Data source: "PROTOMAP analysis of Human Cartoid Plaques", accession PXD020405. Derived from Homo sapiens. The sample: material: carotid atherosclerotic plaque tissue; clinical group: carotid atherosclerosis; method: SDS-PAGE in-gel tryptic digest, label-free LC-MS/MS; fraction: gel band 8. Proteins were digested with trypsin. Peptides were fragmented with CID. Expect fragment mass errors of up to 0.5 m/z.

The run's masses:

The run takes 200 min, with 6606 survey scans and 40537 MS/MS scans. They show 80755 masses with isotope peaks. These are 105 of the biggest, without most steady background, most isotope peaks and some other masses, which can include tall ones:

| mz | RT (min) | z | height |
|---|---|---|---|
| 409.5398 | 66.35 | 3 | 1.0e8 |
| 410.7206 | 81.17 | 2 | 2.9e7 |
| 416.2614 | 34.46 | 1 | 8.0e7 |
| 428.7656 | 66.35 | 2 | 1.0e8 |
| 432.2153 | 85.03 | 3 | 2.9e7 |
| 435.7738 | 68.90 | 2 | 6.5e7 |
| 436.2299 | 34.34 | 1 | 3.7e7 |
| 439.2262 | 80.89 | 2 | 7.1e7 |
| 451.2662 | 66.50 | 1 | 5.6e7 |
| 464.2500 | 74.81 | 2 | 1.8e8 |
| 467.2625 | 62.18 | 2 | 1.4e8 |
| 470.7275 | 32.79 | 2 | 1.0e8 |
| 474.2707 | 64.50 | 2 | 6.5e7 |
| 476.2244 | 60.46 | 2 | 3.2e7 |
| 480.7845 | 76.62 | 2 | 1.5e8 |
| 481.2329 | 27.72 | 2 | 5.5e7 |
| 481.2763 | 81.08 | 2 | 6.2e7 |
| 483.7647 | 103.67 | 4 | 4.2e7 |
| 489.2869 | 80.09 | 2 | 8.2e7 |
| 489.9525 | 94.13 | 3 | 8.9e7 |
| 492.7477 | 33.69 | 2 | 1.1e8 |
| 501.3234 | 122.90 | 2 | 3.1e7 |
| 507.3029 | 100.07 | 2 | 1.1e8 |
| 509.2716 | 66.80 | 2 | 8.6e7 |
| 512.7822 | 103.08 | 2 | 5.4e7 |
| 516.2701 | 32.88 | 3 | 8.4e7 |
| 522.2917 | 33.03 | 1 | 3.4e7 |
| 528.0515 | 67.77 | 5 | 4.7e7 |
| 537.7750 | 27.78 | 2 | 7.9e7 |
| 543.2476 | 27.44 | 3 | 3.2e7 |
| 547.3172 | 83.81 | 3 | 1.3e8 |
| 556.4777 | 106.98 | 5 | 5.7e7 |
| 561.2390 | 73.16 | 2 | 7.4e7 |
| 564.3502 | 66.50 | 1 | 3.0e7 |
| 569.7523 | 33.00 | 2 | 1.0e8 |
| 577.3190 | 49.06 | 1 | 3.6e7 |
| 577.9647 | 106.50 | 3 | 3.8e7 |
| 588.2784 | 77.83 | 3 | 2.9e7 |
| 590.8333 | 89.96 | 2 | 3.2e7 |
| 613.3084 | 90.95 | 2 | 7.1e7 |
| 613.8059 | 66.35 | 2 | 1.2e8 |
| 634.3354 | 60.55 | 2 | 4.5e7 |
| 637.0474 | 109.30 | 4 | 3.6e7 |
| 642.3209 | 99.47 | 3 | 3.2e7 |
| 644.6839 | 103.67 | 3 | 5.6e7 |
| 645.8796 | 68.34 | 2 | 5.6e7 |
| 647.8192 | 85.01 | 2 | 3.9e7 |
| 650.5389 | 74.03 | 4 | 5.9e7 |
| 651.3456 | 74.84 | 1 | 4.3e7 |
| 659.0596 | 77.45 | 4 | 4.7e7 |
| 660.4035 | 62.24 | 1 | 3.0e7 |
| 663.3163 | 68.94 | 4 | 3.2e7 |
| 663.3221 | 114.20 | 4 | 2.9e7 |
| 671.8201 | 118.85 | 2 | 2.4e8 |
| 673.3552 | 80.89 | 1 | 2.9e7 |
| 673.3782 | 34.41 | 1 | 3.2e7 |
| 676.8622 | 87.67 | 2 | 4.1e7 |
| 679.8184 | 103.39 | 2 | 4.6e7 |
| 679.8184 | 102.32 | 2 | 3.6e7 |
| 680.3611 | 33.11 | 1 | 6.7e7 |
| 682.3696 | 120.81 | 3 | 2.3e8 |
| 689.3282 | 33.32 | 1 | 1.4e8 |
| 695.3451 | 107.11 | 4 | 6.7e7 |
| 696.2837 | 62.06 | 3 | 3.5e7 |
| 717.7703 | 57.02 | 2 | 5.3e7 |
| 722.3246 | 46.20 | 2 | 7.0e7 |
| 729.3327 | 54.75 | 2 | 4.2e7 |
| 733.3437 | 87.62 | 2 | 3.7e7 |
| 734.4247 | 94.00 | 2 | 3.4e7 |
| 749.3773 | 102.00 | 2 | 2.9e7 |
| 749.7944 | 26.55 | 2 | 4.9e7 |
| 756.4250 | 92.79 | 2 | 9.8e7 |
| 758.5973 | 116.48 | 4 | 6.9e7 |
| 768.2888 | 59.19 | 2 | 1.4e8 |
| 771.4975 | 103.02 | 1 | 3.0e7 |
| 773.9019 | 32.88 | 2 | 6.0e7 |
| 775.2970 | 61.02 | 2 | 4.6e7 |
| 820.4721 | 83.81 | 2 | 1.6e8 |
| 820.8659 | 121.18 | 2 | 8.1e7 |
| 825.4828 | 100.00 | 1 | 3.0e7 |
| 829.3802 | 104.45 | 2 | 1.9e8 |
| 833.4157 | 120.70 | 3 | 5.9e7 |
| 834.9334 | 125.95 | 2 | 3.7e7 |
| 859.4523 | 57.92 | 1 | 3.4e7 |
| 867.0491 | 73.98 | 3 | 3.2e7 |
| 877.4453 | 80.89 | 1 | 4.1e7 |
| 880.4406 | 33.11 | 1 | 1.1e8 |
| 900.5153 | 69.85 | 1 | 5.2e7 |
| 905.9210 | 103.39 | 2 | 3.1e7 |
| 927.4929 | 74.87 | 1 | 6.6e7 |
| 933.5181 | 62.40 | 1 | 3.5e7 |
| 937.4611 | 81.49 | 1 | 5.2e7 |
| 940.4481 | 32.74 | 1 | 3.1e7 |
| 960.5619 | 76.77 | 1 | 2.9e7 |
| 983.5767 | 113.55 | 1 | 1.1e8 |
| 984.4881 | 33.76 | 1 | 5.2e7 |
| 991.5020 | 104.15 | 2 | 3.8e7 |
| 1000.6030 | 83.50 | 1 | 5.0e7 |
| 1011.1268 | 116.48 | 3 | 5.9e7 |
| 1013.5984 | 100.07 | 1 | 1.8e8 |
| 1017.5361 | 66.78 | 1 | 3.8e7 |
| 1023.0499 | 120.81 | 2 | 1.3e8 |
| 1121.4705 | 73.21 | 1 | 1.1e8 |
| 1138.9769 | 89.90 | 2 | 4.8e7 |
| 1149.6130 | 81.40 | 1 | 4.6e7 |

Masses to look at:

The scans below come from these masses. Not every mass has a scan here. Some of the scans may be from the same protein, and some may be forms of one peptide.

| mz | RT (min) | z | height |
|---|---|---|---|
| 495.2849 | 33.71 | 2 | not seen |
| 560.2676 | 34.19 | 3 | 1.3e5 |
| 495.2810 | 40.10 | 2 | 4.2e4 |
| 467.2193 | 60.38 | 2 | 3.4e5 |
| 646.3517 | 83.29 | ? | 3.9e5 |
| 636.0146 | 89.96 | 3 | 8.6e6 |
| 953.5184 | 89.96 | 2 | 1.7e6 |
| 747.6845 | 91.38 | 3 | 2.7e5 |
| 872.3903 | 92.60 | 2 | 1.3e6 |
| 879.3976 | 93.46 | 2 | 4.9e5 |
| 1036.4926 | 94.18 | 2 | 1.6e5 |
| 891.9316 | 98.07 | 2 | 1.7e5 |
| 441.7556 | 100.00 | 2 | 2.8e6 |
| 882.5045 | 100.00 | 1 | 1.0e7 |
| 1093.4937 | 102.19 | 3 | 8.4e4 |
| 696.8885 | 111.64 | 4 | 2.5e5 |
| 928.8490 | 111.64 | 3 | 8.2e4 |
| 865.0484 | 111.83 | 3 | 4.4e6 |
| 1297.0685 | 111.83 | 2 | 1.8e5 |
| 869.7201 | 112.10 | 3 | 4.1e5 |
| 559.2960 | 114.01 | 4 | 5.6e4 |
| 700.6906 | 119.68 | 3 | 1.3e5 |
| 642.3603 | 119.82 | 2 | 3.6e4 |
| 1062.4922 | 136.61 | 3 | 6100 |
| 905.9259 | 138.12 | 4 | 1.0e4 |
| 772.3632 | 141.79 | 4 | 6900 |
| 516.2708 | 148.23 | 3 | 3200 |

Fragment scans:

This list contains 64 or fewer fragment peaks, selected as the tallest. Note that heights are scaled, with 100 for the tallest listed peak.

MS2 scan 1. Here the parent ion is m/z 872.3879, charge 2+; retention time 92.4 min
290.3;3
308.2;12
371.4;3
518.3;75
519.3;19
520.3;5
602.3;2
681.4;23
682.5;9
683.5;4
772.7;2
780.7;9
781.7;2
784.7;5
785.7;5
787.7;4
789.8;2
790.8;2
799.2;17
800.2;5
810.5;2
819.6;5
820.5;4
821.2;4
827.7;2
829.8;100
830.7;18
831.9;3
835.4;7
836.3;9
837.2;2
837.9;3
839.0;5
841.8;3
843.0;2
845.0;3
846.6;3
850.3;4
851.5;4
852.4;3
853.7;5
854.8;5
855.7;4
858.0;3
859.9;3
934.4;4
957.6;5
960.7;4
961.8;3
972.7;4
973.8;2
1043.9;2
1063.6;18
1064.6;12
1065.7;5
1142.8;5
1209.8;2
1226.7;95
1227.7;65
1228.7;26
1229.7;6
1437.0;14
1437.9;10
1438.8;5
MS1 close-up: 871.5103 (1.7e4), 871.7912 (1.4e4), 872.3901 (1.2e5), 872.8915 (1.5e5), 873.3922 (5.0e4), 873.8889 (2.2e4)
Ion assignments:
y2	308.2
y4	518.3
y4 iso1	519.3
b5	602.3
y5	681.4
y5 iso1	682.5
y12++	780.7
b13++	799.2
y6	810.5
b8	934.4
y7	957.6
b9	1063.6
b9 iso1	1064.6
b10	1226.7
b10 iso1	1227.7
b12	1437.0
b12 iso1	1437.9
First choice: AIC[+57.0215]QEGKFEYPIC[+57.0215]E [99%]
Source protein: Complement factor H-related protein 5 (CFHR5, Q9BXR6)

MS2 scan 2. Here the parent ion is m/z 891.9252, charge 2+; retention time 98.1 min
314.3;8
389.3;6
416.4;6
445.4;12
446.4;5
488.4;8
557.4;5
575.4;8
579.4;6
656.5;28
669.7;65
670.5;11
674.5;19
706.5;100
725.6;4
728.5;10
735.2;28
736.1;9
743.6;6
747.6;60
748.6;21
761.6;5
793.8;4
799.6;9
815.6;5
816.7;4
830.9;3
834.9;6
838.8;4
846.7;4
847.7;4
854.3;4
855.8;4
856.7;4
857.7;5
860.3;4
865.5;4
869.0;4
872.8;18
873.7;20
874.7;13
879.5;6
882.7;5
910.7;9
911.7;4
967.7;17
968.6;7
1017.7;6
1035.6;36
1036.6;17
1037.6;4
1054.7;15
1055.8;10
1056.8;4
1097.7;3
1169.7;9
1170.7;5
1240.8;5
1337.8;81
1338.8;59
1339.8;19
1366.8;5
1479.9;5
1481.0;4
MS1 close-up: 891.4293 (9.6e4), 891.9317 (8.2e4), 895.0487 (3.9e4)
Ion assignments:
b3	314.3
y4	416.4
b4	445.4
b4 iso1	446.4
y5	579.4
y13++	669.7
b7	728.5
y14++	735.2
y7	747.6
y7 iso1	748.6
y15++	799.6
b8	815.6
parent-H2O++	882.7
y8	910.7
y8 iso1	911.7
y9	967.7
y9 iso1	968.6
b10-H2O	1017.7
b10	1035.6
b10 iso1	1036.6
y10	1054.7
y10 iso1	1055.8
y11	1169.7
y11 iso1	1170.7
y12	1240.8
y13	1337.8
y13 iso1	1338.8
b13	1366.8
b14	1479.9
b14 iso1	1481.0
First choice: LAEMPADSGYPAYLGAR as its M+1 isotope [90%]
Source protein: V-type proton ATPase catalytic subunit A (ATP6V1A, P38606)

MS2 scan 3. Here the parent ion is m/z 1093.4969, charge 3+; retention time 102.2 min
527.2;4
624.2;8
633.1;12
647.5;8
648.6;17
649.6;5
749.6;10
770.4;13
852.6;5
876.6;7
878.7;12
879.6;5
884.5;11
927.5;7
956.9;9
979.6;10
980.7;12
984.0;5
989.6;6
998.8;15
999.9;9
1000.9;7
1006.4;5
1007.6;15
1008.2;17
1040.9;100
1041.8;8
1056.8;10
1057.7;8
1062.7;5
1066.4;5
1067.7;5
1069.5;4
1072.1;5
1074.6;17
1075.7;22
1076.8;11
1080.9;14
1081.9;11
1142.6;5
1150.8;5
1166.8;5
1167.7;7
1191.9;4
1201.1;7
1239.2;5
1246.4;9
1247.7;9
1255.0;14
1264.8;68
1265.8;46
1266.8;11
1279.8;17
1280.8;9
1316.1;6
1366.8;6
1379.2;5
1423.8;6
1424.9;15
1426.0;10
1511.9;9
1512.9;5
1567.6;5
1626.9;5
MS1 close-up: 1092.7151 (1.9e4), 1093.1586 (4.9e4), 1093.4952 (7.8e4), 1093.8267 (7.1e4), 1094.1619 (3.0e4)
Ion assignments:
y12++	633.1
y6	648.6
y6 iso1	649.6
y7	749.6
b7	770.4
y8	878.7
y8 iso1	879.6
y18++	956.9
y9	979.6
b9	980.7
b19-H2O++	998.8
b19++	1007.6
y20++	1056.8
y10-H2O	1062.7
a10	1067.7
y10	1080.9
y10 iso1	1081.9
b11	1166.8
y11	1167.7
y12-NH3	1247.7
y24++	1255.0
y12	1264.8
y12 iso1	1265.8
b12	1279.8
b12 iso1	1280.8
b13	1366.8
b14	1423.8
y13	1424.9
y13 iso1	1426.0
y14	1511.9
y14 iso1	1512.9
y15	1626.9
First choice: KPADDQDPIDALSGDLDSC[+57.0215]PSTTETSQNTAK as its M+1 isotope [85%]
Source protein: Calpastatin (CAST, P20810)

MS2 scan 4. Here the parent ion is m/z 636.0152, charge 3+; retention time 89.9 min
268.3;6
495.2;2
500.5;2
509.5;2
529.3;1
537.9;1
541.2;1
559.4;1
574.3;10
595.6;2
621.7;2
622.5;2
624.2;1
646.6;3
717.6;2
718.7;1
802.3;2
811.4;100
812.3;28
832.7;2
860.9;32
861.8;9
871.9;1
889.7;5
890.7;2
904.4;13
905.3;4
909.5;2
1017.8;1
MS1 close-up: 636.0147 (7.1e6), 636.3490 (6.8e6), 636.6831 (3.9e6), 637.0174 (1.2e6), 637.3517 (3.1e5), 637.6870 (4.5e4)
Ion assignments:
b3-H2O	268.3
b10-H2O++	500.5
y17+++	574.3
b6	621.7
y6	646.6
y7	717.6
y7 iso1	718.7
y16-H2O++	802.3
y16++	811.4
y8	832.7
y17++	860.9
y9	889.7
y9 iso1	890.7
y18++	904.4
b10	1017.8
First choice: VSVPTHPEAVGDASLTVVK [99%]
Source protein: Versican core protein (VCAN, P13611)

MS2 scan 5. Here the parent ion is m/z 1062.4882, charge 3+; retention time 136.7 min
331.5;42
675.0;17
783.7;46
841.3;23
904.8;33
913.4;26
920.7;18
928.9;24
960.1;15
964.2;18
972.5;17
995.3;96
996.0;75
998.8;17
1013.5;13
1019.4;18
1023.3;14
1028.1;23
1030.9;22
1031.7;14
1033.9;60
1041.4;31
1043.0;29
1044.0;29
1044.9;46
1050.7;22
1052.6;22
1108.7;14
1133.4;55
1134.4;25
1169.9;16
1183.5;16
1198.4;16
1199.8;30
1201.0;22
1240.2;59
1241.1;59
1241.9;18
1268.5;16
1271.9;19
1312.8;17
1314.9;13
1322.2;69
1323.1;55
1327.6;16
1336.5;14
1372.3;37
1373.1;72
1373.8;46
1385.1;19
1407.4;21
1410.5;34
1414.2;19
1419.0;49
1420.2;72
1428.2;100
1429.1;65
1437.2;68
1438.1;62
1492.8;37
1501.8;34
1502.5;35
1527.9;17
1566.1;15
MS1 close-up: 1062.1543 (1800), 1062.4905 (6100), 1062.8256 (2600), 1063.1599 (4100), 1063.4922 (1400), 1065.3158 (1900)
Ion assignments: nothing assigned
First choice: unidentified

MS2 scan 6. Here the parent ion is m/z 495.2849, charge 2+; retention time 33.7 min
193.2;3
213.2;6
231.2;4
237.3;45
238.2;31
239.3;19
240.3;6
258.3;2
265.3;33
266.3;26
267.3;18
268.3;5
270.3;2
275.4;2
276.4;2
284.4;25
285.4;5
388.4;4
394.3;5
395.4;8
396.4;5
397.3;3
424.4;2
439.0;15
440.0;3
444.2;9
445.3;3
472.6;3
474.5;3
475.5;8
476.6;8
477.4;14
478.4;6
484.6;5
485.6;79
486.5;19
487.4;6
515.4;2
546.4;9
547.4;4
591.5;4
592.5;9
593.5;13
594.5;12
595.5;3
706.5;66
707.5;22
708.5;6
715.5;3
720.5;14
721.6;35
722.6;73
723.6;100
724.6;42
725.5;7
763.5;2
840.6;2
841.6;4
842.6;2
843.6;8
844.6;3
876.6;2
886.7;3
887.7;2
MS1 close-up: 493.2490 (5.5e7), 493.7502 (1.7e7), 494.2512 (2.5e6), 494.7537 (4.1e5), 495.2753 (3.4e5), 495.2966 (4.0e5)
Ion assignments:
y2	275.4
b2	284.4
y3	388.4
y7++	439.0
y4	475.5
b4	515.4
y5	546.4
y5 iso1	547.4
y6	706.5
y6 iso1	707.5
b6	715.5
b7	843.6
b7 iso1	844.6
y7	876.6
First choice: LR[+14.0157]C[+57.0215]ASIQK [90%]
Source protein: Albumin (ALB, P02769, Bos taurus), a common contaminant

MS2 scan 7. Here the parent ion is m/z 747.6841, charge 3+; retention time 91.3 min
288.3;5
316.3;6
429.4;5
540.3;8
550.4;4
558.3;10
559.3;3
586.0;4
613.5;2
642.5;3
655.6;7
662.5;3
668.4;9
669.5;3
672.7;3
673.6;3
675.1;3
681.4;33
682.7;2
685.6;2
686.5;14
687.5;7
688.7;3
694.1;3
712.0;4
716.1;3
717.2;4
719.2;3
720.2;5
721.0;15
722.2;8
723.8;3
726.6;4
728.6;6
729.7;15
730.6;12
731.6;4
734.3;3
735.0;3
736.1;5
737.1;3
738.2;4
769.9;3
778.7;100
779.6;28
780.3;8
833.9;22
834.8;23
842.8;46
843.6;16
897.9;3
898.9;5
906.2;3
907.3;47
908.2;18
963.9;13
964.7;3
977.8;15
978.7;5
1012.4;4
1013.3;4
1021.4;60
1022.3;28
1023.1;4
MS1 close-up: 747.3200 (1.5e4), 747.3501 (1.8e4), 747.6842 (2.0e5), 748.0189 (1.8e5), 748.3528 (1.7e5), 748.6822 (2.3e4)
Ion assignments:
b3	316.3
b4	429.4
b5-H2O	540.3
y10++	550.4
b5	558.3
b5 iso1	559.3
y11++	586.0
y5	662.5
b6-H2O	668.4
y18+++	681.4
b6	686.5
b6 iso1	687.5
y13-H2O++	721.0
y13++	729.7
y14++	778.7
y15++	842.8
y16++	907.3
y17++	963.9
b18++	977.8
y18++	1021.4
First choice: SIDLEQPNC[+71.0371]AGGHSVC[+57.0215]VDLR [85%]
Source protein: Integrin alpha-7 (ITGA7, Q13683)

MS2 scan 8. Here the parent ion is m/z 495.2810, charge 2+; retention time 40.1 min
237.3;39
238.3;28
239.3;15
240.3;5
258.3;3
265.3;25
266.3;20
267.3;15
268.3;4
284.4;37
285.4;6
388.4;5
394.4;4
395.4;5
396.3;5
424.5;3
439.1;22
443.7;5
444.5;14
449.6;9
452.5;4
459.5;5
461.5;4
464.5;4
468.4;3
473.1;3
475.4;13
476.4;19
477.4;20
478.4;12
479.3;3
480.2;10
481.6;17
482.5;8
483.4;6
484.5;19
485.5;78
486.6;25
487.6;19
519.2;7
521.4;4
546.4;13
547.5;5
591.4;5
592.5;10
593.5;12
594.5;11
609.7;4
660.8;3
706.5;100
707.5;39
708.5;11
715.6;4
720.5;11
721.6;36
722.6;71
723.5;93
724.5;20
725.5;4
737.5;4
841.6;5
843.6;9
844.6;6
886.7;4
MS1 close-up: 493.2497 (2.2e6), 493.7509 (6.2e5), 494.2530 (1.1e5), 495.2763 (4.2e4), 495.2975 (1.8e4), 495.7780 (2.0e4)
The same precursor as scan 6, but 6 min later. The peaks in common include that scan's b2, b6, b7, y3, y4, y5, y6 and y7++.
Ion assignments:
b2	284.4
y3	388.4
y7++	439.1
y4	475.4
y5	546.4
y5 iso1	547.5
y6	706.5
y6 iso1	707.5
b6	715.6
b7	843.6
b7 iso1	844.6
First choice: LR[+14.0157]C[+57.0215]ASIQK [90%]
Source protein: Albumin (ALB, P02769, Bos taurus), a common contaminant

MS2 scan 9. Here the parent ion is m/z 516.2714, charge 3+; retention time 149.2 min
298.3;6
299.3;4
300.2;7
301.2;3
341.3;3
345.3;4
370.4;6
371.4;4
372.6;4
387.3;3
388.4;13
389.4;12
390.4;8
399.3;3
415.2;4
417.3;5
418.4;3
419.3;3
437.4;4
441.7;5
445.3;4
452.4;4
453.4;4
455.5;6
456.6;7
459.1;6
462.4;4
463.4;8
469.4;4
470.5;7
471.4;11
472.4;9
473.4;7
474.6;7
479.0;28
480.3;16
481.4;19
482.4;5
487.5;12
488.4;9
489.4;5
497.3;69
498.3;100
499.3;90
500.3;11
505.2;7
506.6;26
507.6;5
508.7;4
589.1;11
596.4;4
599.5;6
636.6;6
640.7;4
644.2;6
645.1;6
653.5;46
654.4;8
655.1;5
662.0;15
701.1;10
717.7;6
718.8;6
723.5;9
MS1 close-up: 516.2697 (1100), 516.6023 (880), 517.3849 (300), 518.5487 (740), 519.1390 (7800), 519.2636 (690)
Ion assignments:
y9++	589.1
y10++	653.5
b11++	701.1
First choice: LKEC[+57.0215]C[+71.0371]DKPLLEK [45%]
Source protein: Albumin (ALB, P02769, Bos taurus), a common contaminant, if the peptide is right

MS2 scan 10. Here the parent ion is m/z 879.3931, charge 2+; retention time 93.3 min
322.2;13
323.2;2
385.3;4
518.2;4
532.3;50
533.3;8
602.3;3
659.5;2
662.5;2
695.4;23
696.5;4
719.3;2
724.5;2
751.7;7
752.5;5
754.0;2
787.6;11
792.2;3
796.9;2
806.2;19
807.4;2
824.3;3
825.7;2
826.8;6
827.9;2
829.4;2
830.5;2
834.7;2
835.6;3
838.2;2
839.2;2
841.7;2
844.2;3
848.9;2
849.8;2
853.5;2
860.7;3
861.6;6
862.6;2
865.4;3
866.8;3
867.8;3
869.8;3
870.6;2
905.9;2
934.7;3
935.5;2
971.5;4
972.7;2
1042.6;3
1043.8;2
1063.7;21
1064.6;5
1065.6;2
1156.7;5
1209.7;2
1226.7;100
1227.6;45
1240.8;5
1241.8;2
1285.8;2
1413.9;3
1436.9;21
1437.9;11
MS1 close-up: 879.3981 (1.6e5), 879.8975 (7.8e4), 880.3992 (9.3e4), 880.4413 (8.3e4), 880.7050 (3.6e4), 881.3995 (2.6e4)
Compared with scan 1, the neutral mass is about 14.01 Da heavier. Shared peaks include that scan's b5, b9, b10 and b12. Moved by the same mass: that scan's y2 to 322.2, y4 to 532.3, y5 to 695.4, y7 to 971.5.
Ion assignments:
y2	322.2
y4	532.3
y4 iso1	533.3
b5	602.3
b11++	662.5
y5	695.4
y5 iso1	696.5
b7	787.6
y13++	844.2
y7	971.5
y7 iso1	972.7
b9	1063.7
b9 iso1	1064.6
y9	1156.7
b10	1226.7
b10 iso1	1227.6
b12	1436.9
b12 iso1	1437.9
First choice: AIC[+57.0215]QEGKFEYPIC[+57.0215]E[+14.0157] [90%]
Source protein: Complement factor H-related protein 5 (CFHR5, Q9BXR6)

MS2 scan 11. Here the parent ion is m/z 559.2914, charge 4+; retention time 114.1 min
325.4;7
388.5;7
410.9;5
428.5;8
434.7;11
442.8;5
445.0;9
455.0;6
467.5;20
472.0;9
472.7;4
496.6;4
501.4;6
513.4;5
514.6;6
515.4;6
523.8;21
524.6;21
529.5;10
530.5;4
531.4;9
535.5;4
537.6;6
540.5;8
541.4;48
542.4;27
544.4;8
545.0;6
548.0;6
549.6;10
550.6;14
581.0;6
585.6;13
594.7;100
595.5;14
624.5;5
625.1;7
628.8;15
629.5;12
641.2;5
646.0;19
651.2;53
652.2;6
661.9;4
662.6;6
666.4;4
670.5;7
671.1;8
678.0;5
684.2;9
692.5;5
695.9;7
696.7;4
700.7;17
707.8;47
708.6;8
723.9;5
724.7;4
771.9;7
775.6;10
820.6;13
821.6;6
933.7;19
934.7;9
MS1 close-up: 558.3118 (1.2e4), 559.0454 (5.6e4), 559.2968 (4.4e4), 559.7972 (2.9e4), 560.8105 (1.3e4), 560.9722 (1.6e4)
Ion assignments:
b9++	523.8
b5	529.5
b5 iso1	530.5
y10++	594.7
y11++	651.2
b6	692.5
y12++ or y18+++	707.8
b7	820.6
b7 iso1	821.6
b8	933.7
b8 iso1	934.7
First choice: LAQSEYQLLADIIPEHHQ[+0.9840]K [70%]
Source protein: Exocyst complex component 7 (EXOC7, Q9UPT5), if the peptide is right

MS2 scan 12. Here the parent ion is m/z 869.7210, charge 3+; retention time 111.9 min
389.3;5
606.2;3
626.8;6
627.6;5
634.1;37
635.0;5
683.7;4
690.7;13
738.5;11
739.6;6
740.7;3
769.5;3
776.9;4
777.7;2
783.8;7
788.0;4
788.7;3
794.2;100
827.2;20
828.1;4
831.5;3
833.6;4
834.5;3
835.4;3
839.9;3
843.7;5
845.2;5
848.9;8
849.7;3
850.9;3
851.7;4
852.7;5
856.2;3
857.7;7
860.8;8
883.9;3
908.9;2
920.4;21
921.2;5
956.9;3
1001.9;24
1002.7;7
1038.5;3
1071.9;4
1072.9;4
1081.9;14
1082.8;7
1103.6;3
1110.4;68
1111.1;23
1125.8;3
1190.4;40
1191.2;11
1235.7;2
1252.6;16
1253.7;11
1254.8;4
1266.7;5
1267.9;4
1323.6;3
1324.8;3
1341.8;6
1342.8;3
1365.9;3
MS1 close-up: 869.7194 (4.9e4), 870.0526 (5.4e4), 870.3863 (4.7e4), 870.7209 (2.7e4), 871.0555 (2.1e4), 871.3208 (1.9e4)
Ion assignments:
b3	389.3
b5	606.2
y11++	634.1
y12++	690.7
y6	738.5
y6 iso1	739.6
y21+++	794.2
y15++	827.2
b7	856.2
y8-H2O or y17++	920.4
y18++	1001.9
y19++	1081.9
y20++	1110.4
y21++	1190.4
y11	1266.7
y11 iso1	1267.9
b12-H2O	1323.6
b12-H2O iso1	1324.8
First choice: DLC[+57.0215]GC[+57.0215]YSVSSVLPGC[+71.0371]AEPWNHGK [70%]
Source protein: Immunoglobulin heavy constant alpha 1 (IGHA1, P01876), if the peptide is right

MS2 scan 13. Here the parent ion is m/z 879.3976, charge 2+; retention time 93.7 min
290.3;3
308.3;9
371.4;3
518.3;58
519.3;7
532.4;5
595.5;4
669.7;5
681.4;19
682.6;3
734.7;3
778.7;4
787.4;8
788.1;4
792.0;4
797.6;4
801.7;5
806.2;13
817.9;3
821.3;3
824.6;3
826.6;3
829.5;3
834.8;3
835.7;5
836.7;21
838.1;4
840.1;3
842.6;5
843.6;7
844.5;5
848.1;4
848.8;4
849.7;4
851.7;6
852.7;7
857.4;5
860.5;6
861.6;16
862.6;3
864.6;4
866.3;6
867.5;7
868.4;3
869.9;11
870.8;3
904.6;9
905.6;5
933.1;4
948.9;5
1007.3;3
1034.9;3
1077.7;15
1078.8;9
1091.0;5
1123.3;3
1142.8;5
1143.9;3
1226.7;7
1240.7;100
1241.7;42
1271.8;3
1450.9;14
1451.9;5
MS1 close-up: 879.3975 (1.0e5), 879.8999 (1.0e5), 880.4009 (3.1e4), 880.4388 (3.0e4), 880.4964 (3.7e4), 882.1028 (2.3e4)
Against scan 1, the neutral mass is about 14.02 Da heavier. The peaks in common include that scan's y2, y4 and y5. Moved by the same mass, divided by the ion's charge: that scan's b9 to 1077.7, b10 to 1240.7, b12 to 1450.9, b13++ to 806.2, y12++ to 787.4.
Ion assignments:
y2-H2O	290.3
y2	308.3
y4	518.3
y4 iso1	519.3
y5	681.4
y5 iso1	682.6
y12++	787.4
b7	801.7
b13++	806.2
b9	1077.7
b9 iso1	1078.8
y9	1142.8
y9 iso1	1143.9
b10	1240.7
b10 iso1	1241.7
y10	1271.8
b12	1450.9
b12 iso1	1451.9
First choice: AIC[+71.0371]QEGKFEYPIC[+57.0215]E [70%]
Source protein: Complement factor H-related protein 5 (CFHR5, Q9BXR6), if the peptide is right

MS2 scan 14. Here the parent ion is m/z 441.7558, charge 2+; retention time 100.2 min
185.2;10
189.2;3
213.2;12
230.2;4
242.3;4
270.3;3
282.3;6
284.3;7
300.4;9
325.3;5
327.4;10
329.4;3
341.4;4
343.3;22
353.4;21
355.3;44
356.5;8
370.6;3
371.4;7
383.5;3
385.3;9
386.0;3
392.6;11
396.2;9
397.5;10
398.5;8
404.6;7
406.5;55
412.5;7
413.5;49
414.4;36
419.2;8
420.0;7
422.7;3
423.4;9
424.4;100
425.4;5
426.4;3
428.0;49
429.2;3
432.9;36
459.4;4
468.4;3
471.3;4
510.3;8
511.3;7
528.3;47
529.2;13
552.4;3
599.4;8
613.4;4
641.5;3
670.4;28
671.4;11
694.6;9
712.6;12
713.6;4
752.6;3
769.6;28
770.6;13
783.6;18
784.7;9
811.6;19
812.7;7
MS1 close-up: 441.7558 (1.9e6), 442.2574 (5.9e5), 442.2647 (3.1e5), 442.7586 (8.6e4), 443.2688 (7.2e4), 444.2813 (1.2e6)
Ion assignments:
y5++	300.4
y3	355.3
y3 iso1	356.5
b4	385.3
parent-H2O++	432.9
b5	528.3
b5 iso1	529.2
y6-H2O	694.6
y6	712.6
y6 iso1	713.6
y7-NH3	752.6
y7	769.6
y7 iso1	770.6
First choice: LGLTE[+14.0157]AHK [85%]
Source protein: Phostensin (PPP1R18, Q6NYC8)

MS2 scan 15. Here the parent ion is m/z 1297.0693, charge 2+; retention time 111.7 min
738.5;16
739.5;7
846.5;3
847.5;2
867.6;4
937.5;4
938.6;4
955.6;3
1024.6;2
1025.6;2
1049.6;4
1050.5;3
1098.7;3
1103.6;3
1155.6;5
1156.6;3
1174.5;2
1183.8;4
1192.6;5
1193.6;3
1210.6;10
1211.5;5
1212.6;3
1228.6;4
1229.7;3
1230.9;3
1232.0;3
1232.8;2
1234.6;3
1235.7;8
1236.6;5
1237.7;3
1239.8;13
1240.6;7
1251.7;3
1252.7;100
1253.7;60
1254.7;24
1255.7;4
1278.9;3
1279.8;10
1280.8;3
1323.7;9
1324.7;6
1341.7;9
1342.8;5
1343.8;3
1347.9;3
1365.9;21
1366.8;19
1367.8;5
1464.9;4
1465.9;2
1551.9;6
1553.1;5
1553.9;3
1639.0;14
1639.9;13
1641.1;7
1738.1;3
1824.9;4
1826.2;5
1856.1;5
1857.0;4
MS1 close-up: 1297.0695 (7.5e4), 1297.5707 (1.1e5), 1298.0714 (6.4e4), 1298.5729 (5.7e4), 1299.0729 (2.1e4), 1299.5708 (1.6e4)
Ion assignments:
y6	738.5
y6 iso1	739.5
y7	867.6
b8-H2O	937.5
b8	955.6
b9-H2O	1024.6
y9	1098.7
y10	1155.6
y10 iso1	1156.6
b11-H2O	1210.6
b11-H2O iso1	1211.5
b11	1228.6
b11 iso1	1229.7
y11-H2O	1234.6
y11-NH3	1235.7
y11-NH3 iso1	1236.6
y22++	1239.8
y11	1252.7
y11 iso1	1253.7
b12-H2O	1323.7
b12-H2O iso1	1324.7
b12	1341.7
b12 iso1	1342.8
y12	1365.9
y12 iso1	1366.8
y13	1464.9
y13 iso1	1465.9
y14	1551.9
y14 iso1	1553.1
y15	1639.0
y15 iso1	1639.9
y16	1738.1
y17	1824.9
b17	1856.1
b17 iso1	1857.0
First choice: DLC[+57.0215]GC[+57.0215]YSVSSVLPGC[+57.0215]AEPWNHGK [99%]
Source protein: Immunoglobulin heavy constant alpha 1 (IGHA1, P01876)

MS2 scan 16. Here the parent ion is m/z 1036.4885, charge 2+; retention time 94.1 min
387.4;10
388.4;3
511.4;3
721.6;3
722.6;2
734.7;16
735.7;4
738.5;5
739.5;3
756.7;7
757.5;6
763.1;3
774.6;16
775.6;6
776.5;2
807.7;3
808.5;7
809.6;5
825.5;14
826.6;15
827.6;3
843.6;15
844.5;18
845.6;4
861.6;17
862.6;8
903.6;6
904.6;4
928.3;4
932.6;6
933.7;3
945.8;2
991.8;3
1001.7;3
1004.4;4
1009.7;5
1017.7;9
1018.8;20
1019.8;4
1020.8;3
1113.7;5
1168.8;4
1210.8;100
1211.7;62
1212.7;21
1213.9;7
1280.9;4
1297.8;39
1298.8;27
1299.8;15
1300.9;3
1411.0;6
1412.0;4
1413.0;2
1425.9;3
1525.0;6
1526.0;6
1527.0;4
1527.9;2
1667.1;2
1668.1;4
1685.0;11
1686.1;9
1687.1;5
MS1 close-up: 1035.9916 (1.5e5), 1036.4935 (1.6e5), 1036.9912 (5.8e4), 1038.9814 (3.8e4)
Ion assignments:
y3	387.4
y3 iso1	388.4
y6	774.6
b9-H2O	844.5
y7	903.6
y7 iso1	904.6
y9	1113.7
y10	1210.8
y10 iso1	1211.7
y11	1297.8
b13	1298.8
b13 iso1	1299.8
y12	1411.0
y12 iso1	1412.0
First choice: SEGSSVN[+0.9840]LSPPLEQC[+57.0215]VPDR [90%]
Source protein: Prothrombin (F2, P00734)

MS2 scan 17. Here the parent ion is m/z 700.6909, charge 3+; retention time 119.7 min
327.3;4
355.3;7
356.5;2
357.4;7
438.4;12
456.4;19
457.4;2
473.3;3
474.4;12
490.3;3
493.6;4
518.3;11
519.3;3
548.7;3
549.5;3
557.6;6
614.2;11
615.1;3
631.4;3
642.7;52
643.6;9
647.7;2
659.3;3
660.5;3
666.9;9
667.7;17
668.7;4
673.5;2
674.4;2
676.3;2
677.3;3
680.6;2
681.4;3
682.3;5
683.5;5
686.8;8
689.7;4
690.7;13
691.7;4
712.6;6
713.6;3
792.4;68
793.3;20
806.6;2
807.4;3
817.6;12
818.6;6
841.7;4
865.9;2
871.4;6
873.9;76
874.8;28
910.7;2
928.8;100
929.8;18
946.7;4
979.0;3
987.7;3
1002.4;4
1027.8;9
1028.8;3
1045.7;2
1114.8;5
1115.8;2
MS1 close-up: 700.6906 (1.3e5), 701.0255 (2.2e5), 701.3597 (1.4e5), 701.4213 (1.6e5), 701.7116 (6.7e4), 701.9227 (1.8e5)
Ion assignments:
b4	355.3
y4-H2O	456.4
y4	474.4
b5	518.3
b5 iso1	519.3
y9++	557.6
y10++	614.2
y11++	642.7
y13++	792.4
b7	817.6
b7 iso1	818.6
y14++	873.9
y15++	928.8
First choice: ADGE[-18.0106]YWLGLQNM[+15.9949]HLLTLK [55%]; alternatively AD[-18.0106]GEYWLGLQNM[+15.9949]HLLTLK [30%]
Same sequence; the site is what is uncertain.
Source protein: Microfibril-associated glycoprotein 4 (MFAP4, P55083)

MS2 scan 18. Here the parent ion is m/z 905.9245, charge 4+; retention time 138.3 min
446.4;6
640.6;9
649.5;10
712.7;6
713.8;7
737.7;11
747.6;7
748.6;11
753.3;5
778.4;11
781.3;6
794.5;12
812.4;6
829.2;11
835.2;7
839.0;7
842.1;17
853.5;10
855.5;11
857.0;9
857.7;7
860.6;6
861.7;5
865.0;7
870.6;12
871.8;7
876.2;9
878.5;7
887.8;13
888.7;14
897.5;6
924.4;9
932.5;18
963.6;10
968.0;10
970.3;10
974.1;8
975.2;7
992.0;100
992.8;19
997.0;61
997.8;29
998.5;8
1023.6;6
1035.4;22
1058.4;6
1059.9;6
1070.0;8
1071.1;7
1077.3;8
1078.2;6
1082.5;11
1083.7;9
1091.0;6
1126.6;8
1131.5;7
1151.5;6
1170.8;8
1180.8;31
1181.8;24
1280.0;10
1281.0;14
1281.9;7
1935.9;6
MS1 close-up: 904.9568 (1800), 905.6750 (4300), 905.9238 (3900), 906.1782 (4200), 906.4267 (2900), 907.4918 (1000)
Ion assignments:
y12++	640.6
y7-H2O	794.5
b6	829.2
b14++	876.2
y26+++	888.7
b16++	970.3
b8	1058.4
b19-H2O++	1091.0
b20-H2O++	1126.6
First choice: WHEGYRQTPKEDSHSTTGTAAASAHTSHPMQGR as its M+1 isotope [30%]
Source protein: CD44 antigen (CD44, P16070), if the peptide is right

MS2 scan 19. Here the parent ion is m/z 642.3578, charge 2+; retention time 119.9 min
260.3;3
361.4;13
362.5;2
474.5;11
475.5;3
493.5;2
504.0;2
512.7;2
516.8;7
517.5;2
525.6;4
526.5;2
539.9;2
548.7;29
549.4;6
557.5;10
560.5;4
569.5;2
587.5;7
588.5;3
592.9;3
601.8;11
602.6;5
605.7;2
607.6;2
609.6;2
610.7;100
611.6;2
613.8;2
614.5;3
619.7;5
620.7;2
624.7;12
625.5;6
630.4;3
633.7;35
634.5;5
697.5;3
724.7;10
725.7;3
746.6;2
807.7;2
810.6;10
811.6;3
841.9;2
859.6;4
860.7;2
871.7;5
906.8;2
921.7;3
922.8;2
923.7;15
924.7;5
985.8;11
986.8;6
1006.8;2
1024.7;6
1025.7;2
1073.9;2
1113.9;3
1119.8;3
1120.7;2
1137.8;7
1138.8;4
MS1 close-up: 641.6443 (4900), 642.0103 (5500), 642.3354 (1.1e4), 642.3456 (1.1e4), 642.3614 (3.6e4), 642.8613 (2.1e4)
Ion assignments:
y2	260.3
y3	361.4
y3 iso1	362.5
y4	474.5
y4 iso1	475.5
y8++	493.5
y9-H2O++	548.7
y9++	557.5
b5	560.5
y5	587.5
y5 iso1	588.5
parent-H2O++	633.7
b6	697.5
y6	724.7
y6 iso1	725.7
b7	810.6
b7 iso1	811.6
y7	871.7
b8	923.7
b8 iso1	924.7
y8	985.8
y8 iso1	986.8
b9	1024.7
b9 iso1	1025.7
y9	1113.9
b10-H2O	1119.8
b10	1137.8
b10 iso1	1138.8
First choice: GLQNM[+15.9949]HLLTLK [99%]
Source protein: Microfibril-associated glycoprotein 4 (MFAP4, P55083)

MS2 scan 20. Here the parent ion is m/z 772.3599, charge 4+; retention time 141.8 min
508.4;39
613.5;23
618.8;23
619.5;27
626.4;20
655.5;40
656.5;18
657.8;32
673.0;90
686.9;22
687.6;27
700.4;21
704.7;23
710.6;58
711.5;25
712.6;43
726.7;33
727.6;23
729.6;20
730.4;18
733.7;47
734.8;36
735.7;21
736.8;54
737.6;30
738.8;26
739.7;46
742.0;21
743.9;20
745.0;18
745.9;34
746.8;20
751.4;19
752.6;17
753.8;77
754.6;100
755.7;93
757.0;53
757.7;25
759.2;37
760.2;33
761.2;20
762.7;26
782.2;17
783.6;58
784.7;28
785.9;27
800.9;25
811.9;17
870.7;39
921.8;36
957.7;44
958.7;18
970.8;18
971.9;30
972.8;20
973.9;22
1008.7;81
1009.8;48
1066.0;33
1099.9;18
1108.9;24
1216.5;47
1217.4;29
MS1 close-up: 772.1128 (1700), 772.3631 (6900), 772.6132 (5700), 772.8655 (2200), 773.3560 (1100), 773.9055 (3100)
Ion assignments:
y3	508.4
y4	655.5
y4 iso1	656.5
y5	726.7
b6	754.6
y6	783.6
y6 iso1	784.7
y7	870.7
y8	957.7
y8 iso1	958.7
b16++	973.9
First choice: FSTFDRDQ[+0.9840]DLFVQNC[+57.0215]AALSSGAFWFR [55%]; alternatively FSTFDRDQDLFVQ[+0.9840]NC[+57.0215]AALSSGAFWFR [15%]; alternatively FSTFDR[+0.9840]DQDLFVQNC[+57.0215]AALSSGAFWFR [5%]
Same sequence; the site is what is uncertain.
Source protein: Microfibril-associated glycoprotein 4 (MFAP4, P55083), if the peptide is right

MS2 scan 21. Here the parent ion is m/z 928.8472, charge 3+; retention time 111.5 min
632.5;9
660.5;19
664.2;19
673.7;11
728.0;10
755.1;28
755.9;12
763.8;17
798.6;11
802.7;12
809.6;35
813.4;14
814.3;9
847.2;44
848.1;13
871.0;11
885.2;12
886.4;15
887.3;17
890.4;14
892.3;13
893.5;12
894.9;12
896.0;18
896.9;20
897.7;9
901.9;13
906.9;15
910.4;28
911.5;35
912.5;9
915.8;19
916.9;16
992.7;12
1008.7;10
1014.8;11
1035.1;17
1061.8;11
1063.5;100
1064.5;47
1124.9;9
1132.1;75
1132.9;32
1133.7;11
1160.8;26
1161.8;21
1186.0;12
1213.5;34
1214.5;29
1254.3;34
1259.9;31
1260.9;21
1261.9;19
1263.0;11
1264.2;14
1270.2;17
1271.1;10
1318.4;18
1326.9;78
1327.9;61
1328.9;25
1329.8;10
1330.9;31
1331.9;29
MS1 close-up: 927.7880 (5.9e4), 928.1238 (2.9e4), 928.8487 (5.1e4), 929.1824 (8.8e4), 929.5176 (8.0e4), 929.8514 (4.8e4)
Ion assignments:
b5	660.5
y13++	664.2
y7	673.7
y15++	763.8
y8	802.7
y16++ or b16-H2O++	813.4
y25+++	847.2
b17++	886.4
y9	915.8
y10	1014.8
b10	1061.8
y22++	1063.5
y23++	1132.1
b11	1160.8
b11 iso1	1161.8
y24++	1213.5
b25-H2O++	1254.3
b12	1259.9
b12 iso1	1260.9
y25++	1270.2
y13	1326.9
y13 iso1	1327.9
b13	1330.9
b13 iso1	1331.9
First choice: VFIYHGSSLGVVAKPSQVLEGEAVGIK [99%]
Source protein: Integrin alpha-7 (ITGA7, Q13683)

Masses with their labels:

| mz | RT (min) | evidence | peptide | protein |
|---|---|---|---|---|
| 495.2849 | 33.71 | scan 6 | LR[+14.0157]C[+57.0215]ASIQK | ALB of Bos taurus, a contaminant |
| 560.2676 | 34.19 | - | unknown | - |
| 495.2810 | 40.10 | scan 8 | LR[+14.0157]C[+57.0215]ASIQK | ALB of Bos taurus, a contaminant |
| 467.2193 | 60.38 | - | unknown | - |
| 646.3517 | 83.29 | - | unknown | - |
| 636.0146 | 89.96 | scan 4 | VSVPTHPEAVGDASLTVVK | VCAN |
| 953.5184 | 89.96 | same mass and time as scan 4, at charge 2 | VSVPTHPEAVGDASLTVVK | VCAN |
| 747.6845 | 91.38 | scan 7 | SIDLEQPNC[+71.0371]AGGHSVC[+57.0215]VDLR | ITGA7 |
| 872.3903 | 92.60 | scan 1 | AIC[+57.0215]QEGKFEYPIC[+57.0215]E | CFHR5 |
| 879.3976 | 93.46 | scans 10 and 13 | AIC[+57.0215]QEGKFEYPIC[+57.0215]E[+14.0157] | CFHR5 |
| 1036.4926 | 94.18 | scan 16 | SEGSSVN[+0.9840]LSPPLEQC[+57.0215]VPDR | F2 |
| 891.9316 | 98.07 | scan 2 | LAEMPADSGYPAYLGAR as its M+1 isotope | ATP6V1A |
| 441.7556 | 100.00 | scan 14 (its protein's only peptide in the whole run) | LGLTE[+14.0157]AHK | PPP1R18 (rests on one peptide) |
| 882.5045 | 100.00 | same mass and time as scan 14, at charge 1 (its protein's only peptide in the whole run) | LGLTE[+14.0157]AHK | PPP1R18 (rests on one peptide) |
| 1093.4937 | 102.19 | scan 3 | KPADDQDPIDALSGDLDSC[+57.0215]PSTTETSQNTAK as its M+1 isotope | CAST |
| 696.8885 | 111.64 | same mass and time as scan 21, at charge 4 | VFIYHGSSLGVVAKPSQVLEGEAVGIK | ITGA7 |
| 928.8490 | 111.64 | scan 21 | VFIYHGSSLGVVAKPSQVLEGEAVGIK | ITGA7 |
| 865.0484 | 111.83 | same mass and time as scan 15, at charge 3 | DLC[+57.0215]GC[+57.0215]YSVSSVLPGC[+57.0215]AEPWNHGK | IGHA1 |
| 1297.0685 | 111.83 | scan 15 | DLC[+57.0215]GC[+57.0215]YSVSSVLPGC[+57.0215]AEPWNHGK | IGHA1 |
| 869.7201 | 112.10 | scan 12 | DLC[+57.0215]GC[+57.0215]YSVSSVLPGC[+71.0371]AEPWNHGK (uncertain) | IGHA1, if the peptide is right |
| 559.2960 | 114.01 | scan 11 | LAQSEYQLLADIIPEHHQ[+0.9840]K (uncertain) | EXOC7, if the peptide is right |
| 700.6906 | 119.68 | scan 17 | ADGE[-18.0106]YWLGLQNM[+15.9949]HLLTLK (site uncertain) | MFAP4 |
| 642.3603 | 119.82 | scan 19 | GLQNM[+15.9949]HLLTLK | MFAP4 |
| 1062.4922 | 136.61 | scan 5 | unknown | - |
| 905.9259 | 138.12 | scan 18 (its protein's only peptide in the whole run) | WHEGYRQTPKEDSHSTTGTAAASAHTSHPMQGR as its M+1 isotope (only a guess) | CD44, if the peptide is right (rests on one peptide) |
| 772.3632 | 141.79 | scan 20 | FSTFDRDQ[+0.9840]DLFVQNC[+57.0215]AALSSGAFWFR (uncertain) | MFAP4, if the peptide is right |
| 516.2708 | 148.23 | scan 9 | LKEC[+57.0215]C[+71.0371]DKPLLEK (only a guess) | ALB of Bos taurus, a contaminant, if the peptide is right |

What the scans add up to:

- Scans 7 and 21: 2 peptides of Integrin alpha-7 (ITGA7, Q13683). These scans cover residues 455-481 and 531-550 of its 1181 residues.
- Scans 17 and 19: 2 peptides of Microfibril-associated glycoprotein 4 (MFAP4, P55083). These scans cover residues 106-123 of its 255 residues. Scan 20 may belong here too.